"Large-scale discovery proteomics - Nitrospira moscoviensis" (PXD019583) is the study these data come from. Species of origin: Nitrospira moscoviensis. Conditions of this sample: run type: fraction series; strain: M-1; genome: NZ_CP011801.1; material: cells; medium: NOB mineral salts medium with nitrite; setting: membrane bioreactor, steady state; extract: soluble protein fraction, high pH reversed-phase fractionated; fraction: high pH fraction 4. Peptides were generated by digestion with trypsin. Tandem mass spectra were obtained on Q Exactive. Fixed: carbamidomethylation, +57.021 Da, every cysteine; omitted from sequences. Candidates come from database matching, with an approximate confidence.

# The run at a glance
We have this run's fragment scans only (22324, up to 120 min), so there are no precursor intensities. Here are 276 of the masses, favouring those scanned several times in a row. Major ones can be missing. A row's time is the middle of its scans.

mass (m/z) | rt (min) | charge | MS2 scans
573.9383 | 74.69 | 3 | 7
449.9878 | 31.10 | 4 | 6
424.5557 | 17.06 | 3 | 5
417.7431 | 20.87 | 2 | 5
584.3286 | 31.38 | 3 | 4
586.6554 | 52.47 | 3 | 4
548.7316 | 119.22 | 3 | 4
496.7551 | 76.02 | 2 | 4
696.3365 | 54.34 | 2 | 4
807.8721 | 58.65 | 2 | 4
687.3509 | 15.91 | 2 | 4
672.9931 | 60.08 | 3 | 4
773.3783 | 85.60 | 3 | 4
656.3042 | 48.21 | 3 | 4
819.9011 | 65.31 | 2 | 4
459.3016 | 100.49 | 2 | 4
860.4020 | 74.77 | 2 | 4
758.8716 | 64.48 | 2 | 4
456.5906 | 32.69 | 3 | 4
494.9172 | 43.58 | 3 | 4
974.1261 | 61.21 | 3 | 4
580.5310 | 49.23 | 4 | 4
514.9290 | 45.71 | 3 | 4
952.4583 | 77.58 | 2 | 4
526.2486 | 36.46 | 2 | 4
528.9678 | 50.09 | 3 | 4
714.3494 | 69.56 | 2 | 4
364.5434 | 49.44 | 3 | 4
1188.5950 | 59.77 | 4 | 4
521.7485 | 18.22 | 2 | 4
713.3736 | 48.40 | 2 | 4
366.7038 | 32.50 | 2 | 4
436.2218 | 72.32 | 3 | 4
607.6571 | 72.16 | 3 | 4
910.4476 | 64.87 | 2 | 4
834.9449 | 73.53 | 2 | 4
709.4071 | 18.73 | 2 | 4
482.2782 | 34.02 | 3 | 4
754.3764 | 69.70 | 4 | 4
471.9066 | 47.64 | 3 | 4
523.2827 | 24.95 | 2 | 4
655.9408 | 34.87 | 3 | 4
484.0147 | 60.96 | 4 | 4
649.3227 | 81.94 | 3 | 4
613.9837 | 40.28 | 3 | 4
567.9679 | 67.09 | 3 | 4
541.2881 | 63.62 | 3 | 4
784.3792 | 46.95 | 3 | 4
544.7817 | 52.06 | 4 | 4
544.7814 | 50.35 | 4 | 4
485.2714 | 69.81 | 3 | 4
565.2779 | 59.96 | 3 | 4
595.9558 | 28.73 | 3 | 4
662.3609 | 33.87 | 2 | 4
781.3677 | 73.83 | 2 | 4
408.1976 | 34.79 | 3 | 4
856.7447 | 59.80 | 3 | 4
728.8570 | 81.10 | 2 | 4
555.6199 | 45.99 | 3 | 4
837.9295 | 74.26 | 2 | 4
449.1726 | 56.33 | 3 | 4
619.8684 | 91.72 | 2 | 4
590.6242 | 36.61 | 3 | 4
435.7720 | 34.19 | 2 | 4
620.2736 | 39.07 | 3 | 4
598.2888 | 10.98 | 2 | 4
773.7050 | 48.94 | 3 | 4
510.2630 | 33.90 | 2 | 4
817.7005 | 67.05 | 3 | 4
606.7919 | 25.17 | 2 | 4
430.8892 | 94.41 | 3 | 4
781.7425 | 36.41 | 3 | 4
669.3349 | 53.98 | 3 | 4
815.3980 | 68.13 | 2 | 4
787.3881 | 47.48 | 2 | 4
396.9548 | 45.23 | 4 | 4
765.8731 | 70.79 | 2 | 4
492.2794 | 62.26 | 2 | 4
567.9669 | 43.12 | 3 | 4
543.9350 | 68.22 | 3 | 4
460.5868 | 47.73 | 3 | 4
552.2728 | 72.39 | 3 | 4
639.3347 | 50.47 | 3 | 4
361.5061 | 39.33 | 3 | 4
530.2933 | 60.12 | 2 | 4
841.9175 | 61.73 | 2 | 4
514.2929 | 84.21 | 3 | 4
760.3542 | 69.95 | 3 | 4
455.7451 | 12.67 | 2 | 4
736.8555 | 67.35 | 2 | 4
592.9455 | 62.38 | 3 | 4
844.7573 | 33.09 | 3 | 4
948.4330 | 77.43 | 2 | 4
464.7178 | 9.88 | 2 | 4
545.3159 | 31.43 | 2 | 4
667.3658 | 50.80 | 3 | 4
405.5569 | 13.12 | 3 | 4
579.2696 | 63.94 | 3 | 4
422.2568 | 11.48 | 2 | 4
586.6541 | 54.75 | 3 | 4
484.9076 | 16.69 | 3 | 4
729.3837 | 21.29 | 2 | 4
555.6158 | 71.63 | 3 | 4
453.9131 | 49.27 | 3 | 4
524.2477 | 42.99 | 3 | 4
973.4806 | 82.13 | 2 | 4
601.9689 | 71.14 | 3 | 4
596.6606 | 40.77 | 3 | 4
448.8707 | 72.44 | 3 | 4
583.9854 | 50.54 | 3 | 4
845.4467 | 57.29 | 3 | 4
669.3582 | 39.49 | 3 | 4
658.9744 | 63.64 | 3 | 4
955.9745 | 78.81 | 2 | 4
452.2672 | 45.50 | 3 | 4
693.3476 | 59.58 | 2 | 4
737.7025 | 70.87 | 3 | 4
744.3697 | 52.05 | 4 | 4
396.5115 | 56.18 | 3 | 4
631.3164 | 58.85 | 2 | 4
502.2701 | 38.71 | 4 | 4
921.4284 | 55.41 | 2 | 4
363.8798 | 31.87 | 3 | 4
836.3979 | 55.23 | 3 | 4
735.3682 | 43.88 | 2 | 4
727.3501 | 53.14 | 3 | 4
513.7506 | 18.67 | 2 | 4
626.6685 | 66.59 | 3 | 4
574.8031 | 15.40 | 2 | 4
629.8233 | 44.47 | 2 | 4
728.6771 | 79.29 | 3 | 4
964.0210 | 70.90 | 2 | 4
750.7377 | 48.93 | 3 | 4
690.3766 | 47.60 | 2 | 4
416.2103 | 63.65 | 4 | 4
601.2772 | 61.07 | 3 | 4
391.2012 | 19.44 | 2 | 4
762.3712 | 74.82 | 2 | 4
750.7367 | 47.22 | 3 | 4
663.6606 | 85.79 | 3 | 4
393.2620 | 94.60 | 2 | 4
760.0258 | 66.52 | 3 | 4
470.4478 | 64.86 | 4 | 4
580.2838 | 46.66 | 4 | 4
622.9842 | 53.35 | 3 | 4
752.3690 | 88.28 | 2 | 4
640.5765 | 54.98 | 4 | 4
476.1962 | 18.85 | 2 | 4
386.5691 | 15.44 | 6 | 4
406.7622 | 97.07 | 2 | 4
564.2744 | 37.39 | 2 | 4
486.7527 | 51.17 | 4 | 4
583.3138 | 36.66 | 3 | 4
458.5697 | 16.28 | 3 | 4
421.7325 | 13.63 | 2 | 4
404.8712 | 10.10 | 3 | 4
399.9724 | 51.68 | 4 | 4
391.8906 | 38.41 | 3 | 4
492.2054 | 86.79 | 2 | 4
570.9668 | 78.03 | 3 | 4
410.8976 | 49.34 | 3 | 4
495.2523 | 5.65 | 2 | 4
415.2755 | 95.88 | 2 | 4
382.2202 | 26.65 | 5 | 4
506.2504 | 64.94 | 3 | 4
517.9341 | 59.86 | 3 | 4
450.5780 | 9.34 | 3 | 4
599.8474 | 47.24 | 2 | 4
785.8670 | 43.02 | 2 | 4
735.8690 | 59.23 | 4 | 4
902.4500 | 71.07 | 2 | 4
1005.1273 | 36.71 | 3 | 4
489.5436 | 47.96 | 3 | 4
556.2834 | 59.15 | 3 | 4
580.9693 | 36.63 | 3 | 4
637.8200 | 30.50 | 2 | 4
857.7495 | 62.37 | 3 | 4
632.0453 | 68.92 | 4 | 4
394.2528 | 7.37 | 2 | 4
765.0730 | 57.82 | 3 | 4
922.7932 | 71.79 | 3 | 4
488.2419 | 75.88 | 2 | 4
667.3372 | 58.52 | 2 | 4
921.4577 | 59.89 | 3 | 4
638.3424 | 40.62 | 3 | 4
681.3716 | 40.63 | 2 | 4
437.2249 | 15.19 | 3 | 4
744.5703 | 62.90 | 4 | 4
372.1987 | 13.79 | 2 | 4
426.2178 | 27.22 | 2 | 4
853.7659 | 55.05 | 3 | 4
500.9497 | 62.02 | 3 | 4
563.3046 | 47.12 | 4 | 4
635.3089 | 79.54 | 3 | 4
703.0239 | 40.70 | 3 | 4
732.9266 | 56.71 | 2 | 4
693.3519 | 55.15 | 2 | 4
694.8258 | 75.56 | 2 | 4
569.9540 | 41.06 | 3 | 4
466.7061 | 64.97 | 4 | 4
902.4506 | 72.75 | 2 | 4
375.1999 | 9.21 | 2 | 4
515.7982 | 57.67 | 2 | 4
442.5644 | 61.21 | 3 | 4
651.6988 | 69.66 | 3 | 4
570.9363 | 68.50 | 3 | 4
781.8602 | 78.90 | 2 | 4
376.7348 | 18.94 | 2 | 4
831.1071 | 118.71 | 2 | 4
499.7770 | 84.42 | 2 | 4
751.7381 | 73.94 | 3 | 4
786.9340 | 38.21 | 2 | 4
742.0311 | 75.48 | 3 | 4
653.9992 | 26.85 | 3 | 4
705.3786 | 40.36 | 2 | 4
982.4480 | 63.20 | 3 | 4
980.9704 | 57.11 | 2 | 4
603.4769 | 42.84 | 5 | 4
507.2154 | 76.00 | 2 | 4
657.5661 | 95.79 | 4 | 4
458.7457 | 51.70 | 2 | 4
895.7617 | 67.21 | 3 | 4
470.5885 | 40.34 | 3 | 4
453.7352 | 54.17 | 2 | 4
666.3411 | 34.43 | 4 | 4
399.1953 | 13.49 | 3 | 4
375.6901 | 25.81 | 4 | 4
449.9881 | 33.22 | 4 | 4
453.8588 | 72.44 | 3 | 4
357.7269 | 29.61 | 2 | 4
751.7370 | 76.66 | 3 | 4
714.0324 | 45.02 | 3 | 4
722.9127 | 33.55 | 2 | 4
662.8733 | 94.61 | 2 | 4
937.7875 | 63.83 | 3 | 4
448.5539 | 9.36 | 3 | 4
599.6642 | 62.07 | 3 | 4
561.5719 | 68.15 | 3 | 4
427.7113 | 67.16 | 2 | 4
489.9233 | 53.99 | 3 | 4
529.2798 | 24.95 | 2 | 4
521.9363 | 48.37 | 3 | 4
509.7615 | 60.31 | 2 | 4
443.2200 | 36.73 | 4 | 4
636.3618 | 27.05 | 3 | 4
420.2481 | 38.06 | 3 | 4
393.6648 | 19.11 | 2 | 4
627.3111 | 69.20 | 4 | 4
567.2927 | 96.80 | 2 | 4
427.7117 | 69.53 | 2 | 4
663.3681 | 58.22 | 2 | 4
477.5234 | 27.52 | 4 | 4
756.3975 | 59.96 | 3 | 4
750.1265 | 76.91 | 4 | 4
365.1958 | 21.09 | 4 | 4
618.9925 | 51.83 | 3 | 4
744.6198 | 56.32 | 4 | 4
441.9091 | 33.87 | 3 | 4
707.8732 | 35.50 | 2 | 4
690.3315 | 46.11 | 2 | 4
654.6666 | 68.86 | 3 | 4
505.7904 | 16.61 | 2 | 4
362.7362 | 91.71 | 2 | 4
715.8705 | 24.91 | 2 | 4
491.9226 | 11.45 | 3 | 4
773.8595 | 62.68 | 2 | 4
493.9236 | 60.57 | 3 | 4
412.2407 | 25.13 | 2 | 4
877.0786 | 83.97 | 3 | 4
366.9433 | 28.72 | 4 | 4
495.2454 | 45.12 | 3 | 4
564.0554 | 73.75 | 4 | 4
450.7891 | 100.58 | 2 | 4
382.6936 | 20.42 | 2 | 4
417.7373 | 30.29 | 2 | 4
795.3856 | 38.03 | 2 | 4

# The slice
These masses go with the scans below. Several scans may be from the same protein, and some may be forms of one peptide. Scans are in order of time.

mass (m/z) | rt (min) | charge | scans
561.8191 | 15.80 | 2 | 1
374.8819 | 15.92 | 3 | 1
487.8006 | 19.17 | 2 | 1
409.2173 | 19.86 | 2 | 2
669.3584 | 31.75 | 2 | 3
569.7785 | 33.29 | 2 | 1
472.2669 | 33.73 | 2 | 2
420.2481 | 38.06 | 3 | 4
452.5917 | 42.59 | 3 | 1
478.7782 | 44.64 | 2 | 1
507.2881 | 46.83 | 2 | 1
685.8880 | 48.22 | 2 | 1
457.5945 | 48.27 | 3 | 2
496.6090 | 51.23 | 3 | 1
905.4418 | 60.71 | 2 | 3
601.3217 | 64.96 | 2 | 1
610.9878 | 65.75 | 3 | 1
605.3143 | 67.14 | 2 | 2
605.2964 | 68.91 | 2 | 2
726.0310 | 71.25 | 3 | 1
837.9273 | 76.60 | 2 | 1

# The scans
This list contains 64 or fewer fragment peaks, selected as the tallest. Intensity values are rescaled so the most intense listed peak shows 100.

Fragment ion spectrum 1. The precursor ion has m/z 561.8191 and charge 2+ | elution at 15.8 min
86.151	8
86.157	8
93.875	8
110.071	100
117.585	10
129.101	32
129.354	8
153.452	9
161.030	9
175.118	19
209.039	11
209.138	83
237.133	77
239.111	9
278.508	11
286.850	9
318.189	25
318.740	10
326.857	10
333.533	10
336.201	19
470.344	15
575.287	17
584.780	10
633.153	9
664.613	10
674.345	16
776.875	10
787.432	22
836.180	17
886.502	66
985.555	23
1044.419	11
Peptide candidates: {"HVVIVGSGGAAR": "fairly confident, 90%"}
Protein: Shikimate dehydrogenase (NADP(+)) (aroE, A0A0K2G7A2)
Fragment assignments: 175.118 y1; 575.287 y7; 674.345 y8; 787.432 y9; 886.502 y10; 237.133 b2; 336.201 b3; 318.189 b3-H2O; 209.138 a2; 110.071 H immonium

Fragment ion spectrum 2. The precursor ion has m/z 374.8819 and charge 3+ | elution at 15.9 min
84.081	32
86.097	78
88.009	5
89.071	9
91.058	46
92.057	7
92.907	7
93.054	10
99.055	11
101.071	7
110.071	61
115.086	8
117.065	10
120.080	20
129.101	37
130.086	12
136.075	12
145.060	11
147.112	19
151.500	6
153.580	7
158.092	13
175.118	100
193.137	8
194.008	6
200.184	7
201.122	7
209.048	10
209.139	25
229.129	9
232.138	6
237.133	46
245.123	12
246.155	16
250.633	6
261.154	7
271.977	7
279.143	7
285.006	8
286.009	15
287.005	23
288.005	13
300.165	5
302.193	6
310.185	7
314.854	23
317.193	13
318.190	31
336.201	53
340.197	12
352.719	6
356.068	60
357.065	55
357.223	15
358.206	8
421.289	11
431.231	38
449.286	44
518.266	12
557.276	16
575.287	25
The same neutral mass as scan 1, at another charge and at about the same time. The peaks in common include that scan's b2, b3, y1 and y7.
Peptide candidates: {"HVVIVGSGGAAR": "confident, 99%"}
Protein: Shikimate dehydrogenase (NADP(+)) (aroE, A0A0K2G7A2)
Fragment assignments: 175.118 y1; 246.155 y2; 317.193 y3; 431.231 y5; 518.266 y6; 575.287 y7; 237.133 b2; 336.201 b3; 449.286 b4; 158.092 y1-NH3; 229.129 y2-NH3; 300.165 y3-NH3; 250.633 y6-H2O++; 557.276 y7-H2O; 279.143 y7-H2O++; 318.190 b3-H2O; 209.139 a2; 421.289 a4; 117.065 int. GS-CO; 145.060 int. GS; 86.097 L/I immonium; 110.071 H immonium

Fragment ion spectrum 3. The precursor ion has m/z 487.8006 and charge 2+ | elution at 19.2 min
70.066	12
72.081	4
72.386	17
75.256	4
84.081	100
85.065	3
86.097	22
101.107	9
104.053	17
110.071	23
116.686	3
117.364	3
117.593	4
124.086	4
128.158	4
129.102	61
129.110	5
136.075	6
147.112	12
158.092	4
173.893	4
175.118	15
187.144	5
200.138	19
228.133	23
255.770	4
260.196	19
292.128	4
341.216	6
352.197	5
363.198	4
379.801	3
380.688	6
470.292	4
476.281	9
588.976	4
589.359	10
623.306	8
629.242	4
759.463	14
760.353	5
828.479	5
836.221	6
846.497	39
Peptide candidates: {"KSGLLLTSR": "confident, 99%"}
Protein: Beta sliding clamp (dnaN, A0A0K2G663)
Fragment assignments: 175.118 y1; 363.198 y3; 476.281 y4; 589.359 y5; 759.463 y7; 846.497 y8; 158.092 y1-NH3; 828.479 y8-H2O; 101.107 a1; 84.081 K-NH3 immonium; 86.097 L/I immonium

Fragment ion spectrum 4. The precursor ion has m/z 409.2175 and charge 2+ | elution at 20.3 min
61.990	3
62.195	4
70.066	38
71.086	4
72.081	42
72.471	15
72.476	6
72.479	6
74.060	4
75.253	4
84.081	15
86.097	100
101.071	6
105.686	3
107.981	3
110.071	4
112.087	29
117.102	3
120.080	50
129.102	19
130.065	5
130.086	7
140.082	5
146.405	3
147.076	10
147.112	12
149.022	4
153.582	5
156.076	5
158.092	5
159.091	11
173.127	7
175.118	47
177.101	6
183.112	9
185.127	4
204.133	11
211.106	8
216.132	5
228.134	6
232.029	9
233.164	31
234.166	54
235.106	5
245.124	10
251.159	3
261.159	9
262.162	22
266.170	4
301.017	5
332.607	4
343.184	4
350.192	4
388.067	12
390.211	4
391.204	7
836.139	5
Peptide candidates: no reliable match

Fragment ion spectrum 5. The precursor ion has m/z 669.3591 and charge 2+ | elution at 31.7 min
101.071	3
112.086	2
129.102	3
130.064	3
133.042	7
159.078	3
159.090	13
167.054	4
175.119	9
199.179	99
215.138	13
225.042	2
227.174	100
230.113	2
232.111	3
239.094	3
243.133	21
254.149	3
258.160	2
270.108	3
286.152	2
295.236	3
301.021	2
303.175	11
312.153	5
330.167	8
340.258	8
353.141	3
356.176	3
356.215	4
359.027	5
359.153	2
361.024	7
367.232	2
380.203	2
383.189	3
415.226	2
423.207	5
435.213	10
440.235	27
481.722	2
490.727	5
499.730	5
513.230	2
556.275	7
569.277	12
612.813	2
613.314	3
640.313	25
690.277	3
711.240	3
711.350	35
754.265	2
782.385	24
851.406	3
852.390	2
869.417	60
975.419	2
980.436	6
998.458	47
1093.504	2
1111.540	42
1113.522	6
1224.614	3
Peptide candidates: {"ILLESAAAEHGAR": "confident, 99%"}
Protein: ATP synthase gamma chain (atpG, A0A0K2G6Y5)
Fragment assignments: 175.119 y1; 303.175 y3; 440.235 y4; 569.277 y5; 640.313 y6; 711.350 y7; 356.176 y7++; 782.385 y8; 869.417 y9; 435.213 y9++; 998.458 y10; 499.730 y10++; 1111.540 y11; 556.275 y11++; 1224.614 y12; 612.813 y12++; 227.174 b2; 340.258 b3; 286.152 y3-NH3; 423.207 y4-NH3; 851.406 y9-H2O; 852.390 y9-NH3; 980.436 y10-H2O; 490.727 y10-H2O++; 199.179 a2; 215.138 int. LE-CO; 230.113 int. SAA; 243.133 int. LE; 312.153 int. LES-H2O; 330.167 int. LES; 356.215 int. LLE; 359.153 int. ESAA; 112.086 R-NH3 immonium; 613.314 y12++ isotope

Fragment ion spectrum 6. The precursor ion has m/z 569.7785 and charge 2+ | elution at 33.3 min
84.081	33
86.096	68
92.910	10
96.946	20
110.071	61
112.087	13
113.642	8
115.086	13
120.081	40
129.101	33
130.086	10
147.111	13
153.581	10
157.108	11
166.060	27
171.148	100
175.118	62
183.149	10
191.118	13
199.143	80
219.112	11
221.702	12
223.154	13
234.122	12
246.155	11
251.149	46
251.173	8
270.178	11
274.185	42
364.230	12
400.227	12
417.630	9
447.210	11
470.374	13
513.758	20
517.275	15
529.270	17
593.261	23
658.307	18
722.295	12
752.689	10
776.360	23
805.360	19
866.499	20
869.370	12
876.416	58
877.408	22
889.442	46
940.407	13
Peptide candidates: {"VVAFEEAM(ox)AR": "confident, 99%"}
Protein: Pleiotropic regulatory protein (degT, A0A0K2GGR5)
Fragment assignments: 175.118 y1; 246.155 y2; 593.261 y5; 722.295 y6; 869.370 y7; 940.407 y8; 199.143 b2; 270.178 b3; 157.108 y1-H2O; 400.227 y4-CH4SO; 529.270 y5-CH4SO; 658.307 y6-CH4SO; 876.416 y8-CH4SO; 171.148 a2; 112.087 R-NH3 immonium; 120.081 F immonium

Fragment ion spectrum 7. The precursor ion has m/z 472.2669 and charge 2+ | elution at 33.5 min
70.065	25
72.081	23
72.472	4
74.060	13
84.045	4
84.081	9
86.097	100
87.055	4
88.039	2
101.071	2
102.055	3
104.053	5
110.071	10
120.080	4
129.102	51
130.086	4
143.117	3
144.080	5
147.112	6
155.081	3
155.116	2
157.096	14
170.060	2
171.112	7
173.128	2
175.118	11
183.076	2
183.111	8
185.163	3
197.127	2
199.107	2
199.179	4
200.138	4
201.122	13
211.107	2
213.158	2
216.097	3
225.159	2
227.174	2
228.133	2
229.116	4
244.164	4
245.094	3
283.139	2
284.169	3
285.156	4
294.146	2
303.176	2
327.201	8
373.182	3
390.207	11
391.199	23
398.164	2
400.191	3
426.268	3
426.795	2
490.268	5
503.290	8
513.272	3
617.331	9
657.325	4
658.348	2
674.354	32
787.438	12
Peptide candidates: {"GVLGNLSQR": "confident, 99%"}
Protein: ATP synthase gamma chain (atpG, A0A0K2G6Y5)
Fragment assignments: 175.118 y1; 303.176 y2; 390.207 y3; 503.290 y4; 617.331 y5; 674.354 y6; 787.438 y7; 157.096 b2; 327.201 b4; 373.182 y3-NH3; 657.325 y6-NH3; 129.102 a2; 143.117 int. LG-CO; 171.112 int. LG; 173.128 int. LS-CO; 183.111 int. LS-H2O; 185.163 int. VL-CO; 200.138 int. NL-CO; 201.122 int. LS; 213.158 int. VL; 216.097 int. SQ; 228.133 int. NL; 285.156 int. LGN; 72.081 V immonium; 84.045 Q-NH3 immonium; 86.097 L/I immonium; 87.055 N immonium; 101.071 Q immonium

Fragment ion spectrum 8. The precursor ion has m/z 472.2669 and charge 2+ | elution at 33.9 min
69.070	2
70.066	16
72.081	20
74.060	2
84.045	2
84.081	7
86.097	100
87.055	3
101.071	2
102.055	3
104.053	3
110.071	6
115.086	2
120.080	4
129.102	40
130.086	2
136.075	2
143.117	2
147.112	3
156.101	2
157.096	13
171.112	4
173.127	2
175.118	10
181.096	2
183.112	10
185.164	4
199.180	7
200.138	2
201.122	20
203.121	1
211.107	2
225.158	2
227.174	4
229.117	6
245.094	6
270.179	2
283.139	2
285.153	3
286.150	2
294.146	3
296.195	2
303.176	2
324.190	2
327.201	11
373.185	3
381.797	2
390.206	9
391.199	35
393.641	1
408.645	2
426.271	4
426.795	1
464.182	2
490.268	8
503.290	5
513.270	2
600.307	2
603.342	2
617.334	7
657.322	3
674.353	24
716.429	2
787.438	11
Same precursor as scan 7 and at about the same time. Recurring here: that scan's b4, y1, y2, y3, y4, y5, y6 and y7.
Peptide candidates: {"GVLGNLSQR": "confident, 99%"}
Protein: ATP synthase gamma chain (atpG, A0A0K2G6Y5)
Fragment assignments: 175.118 y1; 303.176 y2; 390.206 y3; 503.290 y4; 617.334 y5; 674.353 y6; 787.438 y7; 157.096 b2; 270.179 b3; 327.201 b4; 286.150 y2-NH3; 373.185 y3-NH3; 600.307 y5-NH3; 657.322 y6-NH3; 129.102 a2; 143.117 int. LG-CO; 171.112 int. LG; 173.127 int. LS-CO; 183.112 int. LS-H2O; 201.122 int. LS; 285.153 int. LGN; 72.081 V immonium; 84.045 Q-NH3 immonium; 86.097 L/I immonium; 87.055 N immonium; 101.071 Q immonium

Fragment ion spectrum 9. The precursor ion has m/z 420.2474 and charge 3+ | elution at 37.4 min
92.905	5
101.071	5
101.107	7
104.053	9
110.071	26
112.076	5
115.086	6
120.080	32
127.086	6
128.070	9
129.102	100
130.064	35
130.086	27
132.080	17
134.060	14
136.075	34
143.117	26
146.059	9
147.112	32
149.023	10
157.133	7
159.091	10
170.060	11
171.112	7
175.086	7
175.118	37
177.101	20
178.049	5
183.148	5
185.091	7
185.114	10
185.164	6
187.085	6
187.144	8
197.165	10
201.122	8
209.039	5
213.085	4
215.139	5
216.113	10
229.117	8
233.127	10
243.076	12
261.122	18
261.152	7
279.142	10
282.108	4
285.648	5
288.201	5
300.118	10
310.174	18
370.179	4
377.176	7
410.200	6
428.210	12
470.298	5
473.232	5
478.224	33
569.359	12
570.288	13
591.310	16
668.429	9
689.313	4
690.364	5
Peptide candidates: {"KVEVLVITSDR": "fairly confident, 90%"}
Protein: ATP synthase gamma chain (atpG, A0A0K2G6Y5)
Fragment assignments: 175.118 y1; 377.176 y3; 478.224 y4; 591.310 y5; 569.359 b5; 668.429 b6; 101.107 a1

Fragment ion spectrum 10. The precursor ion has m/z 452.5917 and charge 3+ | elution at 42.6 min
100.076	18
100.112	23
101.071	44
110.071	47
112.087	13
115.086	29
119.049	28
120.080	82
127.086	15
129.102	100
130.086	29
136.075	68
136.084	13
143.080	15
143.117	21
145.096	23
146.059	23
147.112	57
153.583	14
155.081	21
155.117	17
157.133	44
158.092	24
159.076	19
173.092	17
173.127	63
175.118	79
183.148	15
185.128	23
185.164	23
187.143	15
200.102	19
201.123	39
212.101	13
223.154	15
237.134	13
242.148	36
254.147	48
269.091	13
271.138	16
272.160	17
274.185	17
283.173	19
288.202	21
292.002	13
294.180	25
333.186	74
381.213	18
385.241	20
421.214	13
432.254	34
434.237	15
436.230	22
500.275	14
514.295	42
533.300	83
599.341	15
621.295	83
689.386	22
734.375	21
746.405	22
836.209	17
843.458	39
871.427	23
Peptide candidates: {"ATVLQPGGVTVSAR": "confident, 99%"}
Protein: Beta sliding clamp (dnaN, A0A0K2G663)
Fragment assignments: 175.118 y1; 333.186 y3; 432.254 y4; 533.300 y5; 689.386 y7; 746.405 y8; 843.458 y9; 173.092 b2; 272.160 b3; 385.241 b4; 158.092 y1-NH3; 155.081 b2-H2O; 254.147 b3-H2O; 145.096 a2; 212.101 int. PGG; 101.071 Q immonium; 112.087 R-NH3 immonium

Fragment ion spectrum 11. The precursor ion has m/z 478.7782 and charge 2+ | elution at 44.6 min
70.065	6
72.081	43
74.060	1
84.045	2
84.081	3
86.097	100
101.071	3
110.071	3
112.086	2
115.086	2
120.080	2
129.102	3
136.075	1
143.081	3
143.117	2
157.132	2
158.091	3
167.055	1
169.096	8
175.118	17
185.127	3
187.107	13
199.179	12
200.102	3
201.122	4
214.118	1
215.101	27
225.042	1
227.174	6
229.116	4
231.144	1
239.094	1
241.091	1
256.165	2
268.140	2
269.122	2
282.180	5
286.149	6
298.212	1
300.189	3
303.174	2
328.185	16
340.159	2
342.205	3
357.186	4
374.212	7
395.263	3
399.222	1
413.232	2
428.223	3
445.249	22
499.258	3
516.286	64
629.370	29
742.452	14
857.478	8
Peptide candidates: {"VDLLAAAQR": "confident, 99%"}
Protein: Chaperone protein DnaJ (dnaJ, A0A0K2GHP4)
Fragment assignments: 175.118 y1; 303.174 y2; 374.212 y3; 445.249 y4; 516.286 y5; 629.370 y6; 742.452 y7; 857.478 y8; 215.101 b2; 328.185 b3; 158.091 y1-NH3; 286.149 y2-NH3; 357.186 y3-NH3; 428.223 y4-NH3; 499.258 y5-NH3; 187.107 a2; 300.189 a3; 115.086 int. AA-CO; 143.081 int. AA; 157.132 int. LA-CO; 185.127 int. LA; 199.179 int. LL-CO; 200.102 int. AQ; 201.122 int. DL-CO; 214.118 int. AAA; 227.174 int. LL; 229.116 int. DL; 256.165 int. LAA; 298.212 int. LLA; 72.081 V immonium; 84.045 Q-NH3 immonium; 86.097 L/I immonium; 101.071 Q immonium; 112.086 R-NH3 immonium

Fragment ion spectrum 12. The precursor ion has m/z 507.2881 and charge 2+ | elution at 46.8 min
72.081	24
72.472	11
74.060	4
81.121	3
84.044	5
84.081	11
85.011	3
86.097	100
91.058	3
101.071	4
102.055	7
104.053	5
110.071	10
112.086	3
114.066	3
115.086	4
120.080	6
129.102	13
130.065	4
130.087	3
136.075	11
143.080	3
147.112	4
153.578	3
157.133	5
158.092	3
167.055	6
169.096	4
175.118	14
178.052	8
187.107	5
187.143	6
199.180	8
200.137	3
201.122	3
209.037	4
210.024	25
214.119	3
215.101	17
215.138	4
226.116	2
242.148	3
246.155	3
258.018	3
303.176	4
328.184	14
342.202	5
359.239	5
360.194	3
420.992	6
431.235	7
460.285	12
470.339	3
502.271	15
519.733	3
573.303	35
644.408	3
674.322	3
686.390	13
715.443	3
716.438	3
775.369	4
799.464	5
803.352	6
Relative to scan 11, the neutral mass is about 57.02 Da heavier. Shared peaks include that scan's b2 and b3. Moved by the same mass: scan 11's y2 to 360.194 (y3 here), y3 to 431.235 (y4 here), y4 to 502.271 (y5 here), y5 to 573.303 (y6 here), y6 to 686.390 (y7 here).
Peptide candidates: {"VDLLAAAQRG": "confident, 99%"}
Protein: Chaperone protein DnaJ (dnaJ, A0A0K2GHP4)
Fragment assignments: 360.194 y3; 431.235 y4; 502.271 y5; 573.303 y6; 686.390 y7; 799.464 y8; 215.101 b2; 328.184 b3; 187.107 a2; 115.086 int. AA-CO; 143.080 int. AA; 214.119 int. AAA; 342.202 int. DLL; 72.081 V immonium; 84.044 Q-NH3 immonium; 86.097 L/I immonium; 101.071 Q immonium; 112.086 R-NH3 immonium

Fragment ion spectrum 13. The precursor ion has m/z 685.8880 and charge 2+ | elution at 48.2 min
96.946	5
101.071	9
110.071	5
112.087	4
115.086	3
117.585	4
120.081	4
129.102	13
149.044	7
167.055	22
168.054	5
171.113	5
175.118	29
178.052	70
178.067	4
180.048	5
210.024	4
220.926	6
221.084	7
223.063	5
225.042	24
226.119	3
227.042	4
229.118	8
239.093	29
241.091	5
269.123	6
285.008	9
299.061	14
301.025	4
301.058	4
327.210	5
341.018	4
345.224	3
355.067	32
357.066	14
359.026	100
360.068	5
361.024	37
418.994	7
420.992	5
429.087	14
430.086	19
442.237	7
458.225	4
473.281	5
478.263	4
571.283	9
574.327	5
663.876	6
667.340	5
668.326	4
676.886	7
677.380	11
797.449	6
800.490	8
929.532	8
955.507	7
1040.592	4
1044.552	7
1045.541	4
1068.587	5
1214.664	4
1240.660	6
Peptide candidates: {"IGRDELLTGLQR": "confident, 99%"}
Protein: Beta sliding clamp (dnaN, A0A0K2G663)
Fragment assignments: 175.118 y1; 473.281 y4; 574.327 y5; 800.490 y7; 929.532 y8; 1044.552 y9; 171.113 b2; 327.210 b3; 442.237 b4; 571.283 b5; 797.449 b7; 955.507 b9; 478.263 b9++; 1068.587 b10; 1240.660 y11-NH3; 667.340 b6-NH3; 676.886 precursor-H2O++; 677.380 precursor-NH3++; 101.071 Q immonium; 112.087 R-NH3 immonium

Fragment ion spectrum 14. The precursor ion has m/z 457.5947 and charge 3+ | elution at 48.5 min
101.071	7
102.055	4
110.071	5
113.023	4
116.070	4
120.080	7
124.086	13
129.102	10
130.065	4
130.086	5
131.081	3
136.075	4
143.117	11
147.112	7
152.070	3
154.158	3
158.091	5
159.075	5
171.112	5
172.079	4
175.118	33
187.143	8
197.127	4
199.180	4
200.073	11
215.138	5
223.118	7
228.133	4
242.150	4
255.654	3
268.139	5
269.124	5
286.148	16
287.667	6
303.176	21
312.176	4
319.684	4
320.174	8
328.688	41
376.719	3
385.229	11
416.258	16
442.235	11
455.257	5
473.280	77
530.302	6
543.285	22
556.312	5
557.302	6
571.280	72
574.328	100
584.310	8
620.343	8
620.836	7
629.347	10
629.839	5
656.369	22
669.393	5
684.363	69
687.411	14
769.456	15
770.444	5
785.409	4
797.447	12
The same neutral mass as scan 13, at another charge and at about the same time. Recurring here: scan 13's b2, b4, b5, b7, y1, y4 and y5.
Peptide candidates: {"IGRDELLTGLQR": "confident, 99%"}
Protein: Beta sliding clamp (dnaN, A0A0K2G663)
Fragment assignments: 175.118 y1; 303.176 y2; 416.258 y3; 473.280 y4; 574.328 y5; 287.667 y5++; 687.411 y6; 629.347 y11++; 171.112 b2; 442.235 b4; 571.280 b5; 684.363 b6; 797.447 b7; 158.091 y1-NH3; 556.312 y5-H2O; 557.302 y5-NH3; 620.343 y11-H2O++; 620.836 y11-NH3++; 143.117 a2; 543.285 a5; 656.369 a6; 769.456 a7; 131.081 int. TG-CO; 159.075 int. TG; 187.143 int. LT-CO; 197.127 int. LT-H2O; 215.138 int. LT; 242.150 int. LQ; 101.071 Q immonium; 102.055 E immonium

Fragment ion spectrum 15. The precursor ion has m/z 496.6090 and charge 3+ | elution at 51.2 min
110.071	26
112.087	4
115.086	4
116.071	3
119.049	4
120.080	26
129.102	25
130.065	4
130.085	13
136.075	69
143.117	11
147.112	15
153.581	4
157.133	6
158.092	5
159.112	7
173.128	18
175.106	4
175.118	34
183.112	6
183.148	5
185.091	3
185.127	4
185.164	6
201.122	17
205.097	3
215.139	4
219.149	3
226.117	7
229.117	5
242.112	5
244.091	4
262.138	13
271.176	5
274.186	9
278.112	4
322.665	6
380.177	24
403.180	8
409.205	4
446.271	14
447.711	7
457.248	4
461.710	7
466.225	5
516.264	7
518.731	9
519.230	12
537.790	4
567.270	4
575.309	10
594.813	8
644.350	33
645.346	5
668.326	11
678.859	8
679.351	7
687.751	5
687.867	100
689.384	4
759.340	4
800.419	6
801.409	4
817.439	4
Peptide candidates: {"ISVNRTELESALR": "confident, 99%"}
Protein: Beta sliding clamp (dnaN, A0A0K2G663)
Fragment assignments: 175.118 y1; 446.271 y4; 575.309 y5; 817.439 y7; 537.790 y9++; 594.813 y10++; 644.350 y11++; 687.867 y12++; 201.122 b2; 800.419 b7; 457.248 b8++; 158.092 y1-NH3; 271.176 y2-NH3; 678.859 y12-H2O++; 679.351 y12-NH3++; 183.112 b2-H2O; 173.128 a2; 112.087 R-NH3 immonium
Likely also present: HAGHIQDYNYITTGFDK/4 at m/z 495.73, with 147.112 y1; 262.138 y2; 403.180 b4; 409.205 y3; 466.225 y4; 516.264 b5; 567.270 y5

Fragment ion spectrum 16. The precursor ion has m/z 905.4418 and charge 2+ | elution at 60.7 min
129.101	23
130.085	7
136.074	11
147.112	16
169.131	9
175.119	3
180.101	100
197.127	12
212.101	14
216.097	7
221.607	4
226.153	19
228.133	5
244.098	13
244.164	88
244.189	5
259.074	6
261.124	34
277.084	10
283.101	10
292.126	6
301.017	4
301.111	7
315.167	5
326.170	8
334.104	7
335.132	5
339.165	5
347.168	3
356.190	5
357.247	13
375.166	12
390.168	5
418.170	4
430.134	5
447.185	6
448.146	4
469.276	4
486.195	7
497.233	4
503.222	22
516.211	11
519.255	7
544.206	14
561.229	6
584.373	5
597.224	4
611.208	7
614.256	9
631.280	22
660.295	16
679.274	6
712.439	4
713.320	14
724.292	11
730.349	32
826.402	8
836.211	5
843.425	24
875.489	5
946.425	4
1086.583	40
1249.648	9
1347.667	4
Peptide candidates: {"LM(ox)EGNYPNYQQVIPK": "confident, 99%"}
Protein: Beta sliding clamp (dnaN, A0A0K2G663)
Fragment assignments: 147.112 y1; 244.164 y2; 357.247 y3; 584.373 y5; 712.439 y6; 875.489 y7; 1086.583 y9; 1249.648 y10; 261.124 b2; 390.168 b3; 447.185 b4; 561.229 b5; 724.292 b6; 129.101 y1-H2O; 130.085 y1-NH3; 226.153 y2-H2O; 197.127 b2-CH4SO; 326.170 b3-CH4SO; 497.233 b5-CH4SO; 544.206 b5-NH3; 660.295 b6-CH4SO; 283.101 int. EGN-H2O; 301.111 int. EGN; 334.104 int. M(ox)EG; 335.132 int. GNY; 356.190 int. QQV; 375.166 int. NYP; 448.146 int. M(ox)EGN; 469.276 int. QQVI; 503.222 int. PNYQ; 519.255 int. YQQV; 631.280 int. PNYQQ; 730.349 int. PNYQQV; 136.074 Y immonium

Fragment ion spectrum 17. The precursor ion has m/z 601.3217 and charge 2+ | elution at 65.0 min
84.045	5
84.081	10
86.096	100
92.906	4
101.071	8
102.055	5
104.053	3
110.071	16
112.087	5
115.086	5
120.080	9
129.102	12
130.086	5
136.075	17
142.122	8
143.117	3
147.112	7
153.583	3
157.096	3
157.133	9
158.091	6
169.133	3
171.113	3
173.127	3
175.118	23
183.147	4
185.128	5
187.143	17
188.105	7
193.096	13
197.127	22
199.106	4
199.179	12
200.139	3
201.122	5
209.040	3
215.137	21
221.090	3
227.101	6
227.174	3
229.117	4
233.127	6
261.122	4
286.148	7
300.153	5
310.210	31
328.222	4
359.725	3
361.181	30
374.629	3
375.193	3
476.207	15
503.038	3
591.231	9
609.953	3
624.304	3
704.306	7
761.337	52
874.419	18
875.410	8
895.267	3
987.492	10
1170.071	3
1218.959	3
Peptide candidates: {"LTLLGIDDGER": "confident, 99%"}
Protein: Shikimate dehydrogenase (NADP(+)) (aroE, A0A0K2G7A2)
Fragment assignments: 175.118 y1; 361.181 y3; 476.207 y4; 591.231 y5; 761.337 y7; 874.419 y8; 987.492 y9; 215.137 b2; 328.222 b3; 158.091 y1-NH3; 286.148 y2-H2O; 197.127 b2-H2O; 310.210 b3-H2O; 187.143 a2; 143.117 int. LG-CO; 171.113 int. LG; 199.179 int. LL-CO; 201.122 int. ID-CO; 227.174 int. LL; 229.117 int. ID; 84.045 E-H2O immonium; 86.096 L/I immonium; 102.055 E immonium; 112.087 R-NH3 immonium

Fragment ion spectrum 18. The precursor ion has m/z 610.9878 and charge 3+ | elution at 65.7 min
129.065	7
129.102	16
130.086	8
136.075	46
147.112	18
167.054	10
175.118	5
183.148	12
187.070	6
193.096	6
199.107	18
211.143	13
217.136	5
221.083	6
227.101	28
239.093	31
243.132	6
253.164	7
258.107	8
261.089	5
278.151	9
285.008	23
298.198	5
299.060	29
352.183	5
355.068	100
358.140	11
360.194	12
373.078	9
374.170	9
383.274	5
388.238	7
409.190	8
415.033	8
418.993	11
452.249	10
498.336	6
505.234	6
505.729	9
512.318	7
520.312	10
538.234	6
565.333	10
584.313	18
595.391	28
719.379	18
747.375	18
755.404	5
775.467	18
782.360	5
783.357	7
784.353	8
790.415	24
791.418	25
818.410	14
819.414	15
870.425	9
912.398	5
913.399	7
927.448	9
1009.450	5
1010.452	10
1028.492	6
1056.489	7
Peptide candidates: {"RLLEEGGDGEPLIGFTK": "fairly confident, 90%"}
Protein: Beta sliding clamp (dnaN, A0A0K2G663)
Fragment assignments: 147.112 y1; 452.249 y4; 565.333 y5; 775.467 y7; 388.238 y7++; 383.274 b3; 512.318 b4; 755.404 b7; 870.425 b8; 927.448 b9; 1056.489 b10; 129.102 y1-H2O; 130.086 y1-NH3; 253.164 b2-NH3; 1028.492 a10

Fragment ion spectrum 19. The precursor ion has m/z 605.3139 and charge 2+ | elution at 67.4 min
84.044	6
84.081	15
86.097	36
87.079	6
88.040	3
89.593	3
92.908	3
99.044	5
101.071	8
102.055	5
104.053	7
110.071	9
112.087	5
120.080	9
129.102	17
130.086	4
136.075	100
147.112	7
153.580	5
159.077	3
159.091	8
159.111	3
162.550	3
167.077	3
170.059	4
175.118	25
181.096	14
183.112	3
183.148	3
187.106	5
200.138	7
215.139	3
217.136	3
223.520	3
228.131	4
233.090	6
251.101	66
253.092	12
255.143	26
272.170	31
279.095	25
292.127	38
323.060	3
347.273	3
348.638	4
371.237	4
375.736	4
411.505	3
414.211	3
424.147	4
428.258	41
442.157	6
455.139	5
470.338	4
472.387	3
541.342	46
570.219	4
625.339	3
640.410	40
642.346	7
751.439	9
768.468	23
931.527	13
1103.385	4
Peptide candidates: {"DYYQVLGVPR": "confident, 99%"}
Protein: Chaperone protein DnaJ (dnaJ, A0A0K2GHP4)
Fragment assignments: 175.118 y1; 272.170 y2; 371.237 y3; 428.258 y4; 541.342 y5; 640.410 y6; 768.468 y7; 931.527 y8; 279.095 b2; 442.157 b3; 570.219 b4; 255.143 y2-NH3; 751.439 y7-NH3; 424.147 b3-H2O; 88.040 a1; 251.101 a2; 200.138 int. QV-CO; 228.131 int. QV; 292.127 int. YQ; 84.044 Q-NH3 immonium; 86.097 L/I immonium; 101.071 Q immonium; 112.087 R-NH3 immonium; 136.075 Y immonium

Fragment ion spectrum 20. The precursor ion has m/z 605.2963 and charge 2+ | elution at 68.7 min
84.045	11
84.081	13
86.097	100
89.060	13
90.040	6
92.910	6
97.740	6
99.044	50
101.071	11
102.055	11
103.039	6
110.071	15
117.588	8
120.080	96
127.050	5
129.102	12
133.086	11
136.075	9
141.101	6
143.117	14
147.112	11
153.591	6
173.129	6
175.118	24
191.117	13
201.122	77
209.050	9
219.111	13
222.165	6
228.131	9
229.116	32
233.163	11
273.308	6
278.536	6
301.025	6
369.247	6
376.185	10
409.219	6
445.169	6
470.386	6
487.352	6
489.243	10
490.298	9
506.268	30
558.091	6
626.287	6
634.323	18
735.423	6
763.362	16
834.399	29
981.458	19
Peptide candidates: {"DLFAEQPFSR": "confident, 99%"}
Protein: Putative 37.6 kDa protein in cld 5'region (NITMOv2_4523, A0A0K2GJV1)
Fragment assignments: 175.118 y1; 409.219 y3; 506.268 y4; 634.323 y5; 763.362 y6; 834.399 y7; 981.458 y8; 229.116 b2; 376.185 b3; 489.243 y4-NH3; 201.122 a2; 191.117 int. FA-CO; 219.111 int. FA; 84.045 E-H2O immonium; 86.097 L/I immonium; 101.071 Q immonium; 102.055 E immonium; 120.080 F immonium

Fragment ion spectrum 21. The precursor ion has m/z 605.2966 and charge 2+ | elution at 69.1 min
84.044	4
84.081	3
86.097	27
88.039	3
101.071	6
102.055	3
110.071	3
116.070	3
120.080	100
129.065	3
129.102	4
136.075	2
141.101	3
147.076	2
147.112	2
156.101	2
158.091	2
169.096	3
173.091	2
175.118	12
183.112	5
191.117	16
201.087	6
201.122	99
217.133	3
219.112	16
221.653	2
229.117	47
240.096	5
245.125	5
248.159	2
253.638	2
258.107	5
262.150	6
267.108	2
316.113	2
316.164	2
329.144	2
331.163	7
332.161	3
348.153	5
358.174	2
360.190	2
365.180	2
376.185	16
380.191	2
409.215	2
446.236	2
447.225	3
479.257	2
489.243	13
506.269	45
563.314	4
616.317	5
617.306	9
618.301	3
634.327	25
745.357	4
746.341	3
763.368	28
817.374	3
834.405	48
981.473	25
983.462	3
The same precursor as scan 20 and at about the same time. The peaks in common include that scan's b3, y1, y3, y4, y5, y6, y7 and y8.
Peptide candidates: {"DLFAEQPFSR": "confident, 99%"}
Protein: Putative 37.6 kDa protein in cld 5'region (NITMOv2_4523, A0A0K2GJV1)
Fragment assignments: 175.118 y1; 262.150 y2; 409.215 y3; 506.269 y4; 634.327 y5; 763.368 y6; 834.405 y7; 981.473 y8; 229.117 b2; 376.185 b3; 447.225 b4; 158.091 y1-NH3; 245.125 y2-NH3; 489.243 y4-NH3; 616.317 y5-H2O; 617.306 y5-NH3; 745.357 y6-H2O; 746.341 y6-NH3; 817.374 y7-NH3; 358.174 b3-H2O; 88.039 a1; 201.122 a2; 173.091 int. AE-CO; 191.117 int. FA-CO; 201.087 int. AE; 219.112 int. FA; 240.096 int. EQ-H2O; 258.107 int. EQ; 329.144 int. AEQ; 332.161 int. PFS; 348.153 int. FAE; 84.044 E-H2O immonium; 86.097 L/I immonium; 101.071 Q immonium; 102.055 E immonium; 120.080 F immonium

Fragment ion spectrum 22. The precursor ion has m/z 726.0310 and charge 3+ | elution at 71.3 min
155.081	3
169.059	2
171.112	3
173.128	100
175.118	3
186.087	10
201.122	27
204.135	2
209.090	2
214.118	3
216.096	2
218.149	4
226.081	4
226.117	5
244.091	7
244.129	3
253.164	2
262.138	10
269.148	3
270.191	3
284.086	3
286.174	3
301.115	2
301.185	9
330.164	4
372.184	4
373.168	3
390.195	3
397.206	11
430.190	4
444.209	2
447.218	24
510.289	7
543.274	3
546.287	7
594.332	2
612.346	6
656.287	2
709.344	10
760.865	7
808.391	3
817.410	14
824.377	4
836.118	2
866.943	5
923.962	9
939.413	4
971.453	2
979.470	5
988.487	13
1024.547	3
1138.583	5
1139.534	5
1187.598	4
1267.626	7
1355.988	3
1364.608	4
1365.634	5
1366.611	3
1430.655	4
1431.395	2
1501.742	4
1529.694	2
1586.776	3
Peptide candidates: {"SIENVLRPQSLDDYVGQDK": "confident, 99%"}
Protein: Holliday junction branch migration complex subunit RuvB (ruvB, A0A0K2G7E4)
Fragment assignments: 262.138 y2; 390.195 y3; 447.218 y4; 546.287 y5; 709.344 y6; 824.377 y7; 939.413 y8; 1139.534 y10; 1364.608 y12; 760.865 y13++; 817.410 y14++; 866.943 y15++; 923.962 y16++; 988.487 y17++; 201.122 b2; 330.164 b3; 444.209 b4; 543.274 b5; 244.129 y2-H2O; 372.184 y3-H2O; 373.168 y3-NH3; 430.190 y4-NH3; 979.470 y17-H2O++; 510.289 b9-H2O++; 173.128 a2; 186.087 int. GQ; 214.118 int. NV; 216.096 int. QS; 226.081 int. EN-H2O; 226.117 int. PQ; 244.091 int. EN; 270.191 int. LR; 301.115 int. GQD; 656.287 int. PQSLDD

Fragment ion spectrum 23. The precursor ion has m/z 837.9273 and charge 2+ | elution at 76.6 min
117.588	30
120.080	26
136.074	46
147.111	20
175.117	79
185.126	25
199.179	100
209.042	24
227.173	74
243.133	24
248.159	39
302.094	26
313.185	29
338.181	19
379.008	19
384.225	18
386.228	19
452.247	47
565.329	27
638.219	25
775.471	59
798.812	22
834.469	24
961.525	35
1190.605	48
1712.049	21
Relative to scan 18, the neutral mass is about 156.10 Da lighter. Shared peaks include that scan's y1, y4, y5 and y7. Shifted by that mass: that scan's b3 to 227.173 (b2 here).
Peptide candidates: {"LLEEGGDGEPLIGFTK": "confident, 99%"}
Protein: Beta sliding clamp (dnaN, A0A0K2G663)
Fragment assignments: 147.111 y1; 248.159 y2; 452.247 y4; 565.329 y5; 775.471 y7; 961.525 y9; 1190.605 y12; 227.173 b2; 199.179 a2; 243.133 int. LE; 302.094 int. DGE; 120.080 F immonium

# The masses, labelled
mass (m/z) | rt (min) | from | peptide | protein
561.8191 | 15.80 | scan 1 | HVVIVGSGGAAR | aroE
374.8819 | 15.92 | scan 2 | HVVIVGSGGAAR | aroE
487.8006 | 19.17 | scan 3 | KSGLLLTSR | dnaN
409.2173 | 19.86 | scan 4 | no label | -
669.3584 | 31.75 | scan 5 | ILLESAAAEHGAR | atpG
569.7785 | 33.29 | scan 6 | VVAFEEAM(ox)AR | degT
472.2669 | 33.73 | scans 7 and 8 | GVLGNLSQR | atpG
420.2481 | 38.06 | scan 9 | KVEVLVITSDR | atpG
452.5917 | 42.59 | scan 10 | ATVLQPGGVTVSAR | dnaN
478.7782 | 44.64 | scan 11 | VDLLAAAQR | dnaJ
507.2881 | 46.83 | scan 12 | VDLLAAAQRG | dnaJ
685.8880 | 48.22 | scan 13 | IGRDELLTGLQR | dnaN
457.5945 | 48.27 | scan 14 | IGRDELLTGLQR | dnaN
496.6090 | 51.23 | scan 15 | ISVNRTELESALR | dnaN
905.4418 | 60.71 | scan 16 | LM(ox)EGNYPNYQQVIPK | dnaN
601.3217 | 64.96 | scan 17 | LTLLGIDDGER | aroE
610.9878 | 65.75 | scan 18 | RLLEEGGDGEPLIGFTK | dnaN
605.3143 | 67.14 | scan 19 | DYYQVLGVPR | dnaJ
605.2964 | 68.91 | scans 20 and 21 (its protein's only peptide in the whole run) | DLFAEQPFSR | Putative 37.6 kDa protein in cld 5'region (A0A0K2GJV1) (rests on one peptide)
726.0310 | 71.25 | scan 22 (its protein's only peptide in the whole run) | SIENVLRPQSLDDYVGQDK | ruvB (rests on one peptide)
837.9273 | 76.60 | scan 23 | LLEEGGDGEPLIGFTK | dnaN

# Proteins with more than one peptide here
- Scans 1, 2 and 17: 2 peptides of Shikimate dehydrogenase (NADP(+)) (aroE, A0A0K2G7A2). These scans cover residues 128-139 and 154-164 of its 287 residues.
- Scans 3, 10, 13, 14, 15, 16, 18 and 23: 7 peptides of Beta sliding clamp (dnaN, A0A0K2G663). These scans cover residues 5-16, 59-72, 213-229, 236-259 and 265-277 of its 375 residues.
- Scans 5, 7, 8 and 9: 3 peptides of ATP synthase gamma chain (atpG, A0A0K2G6Y5). These scans cover residues 51-59, 75-85 and 235-247 of its 292 residues.
- Scans 11, 12 and 19: 3 peptides of Chaperone protein DnaJ (dnaJ, A0A0K2GHP4). These scans cover residues 7-16 and 336-345 of its 345 residues.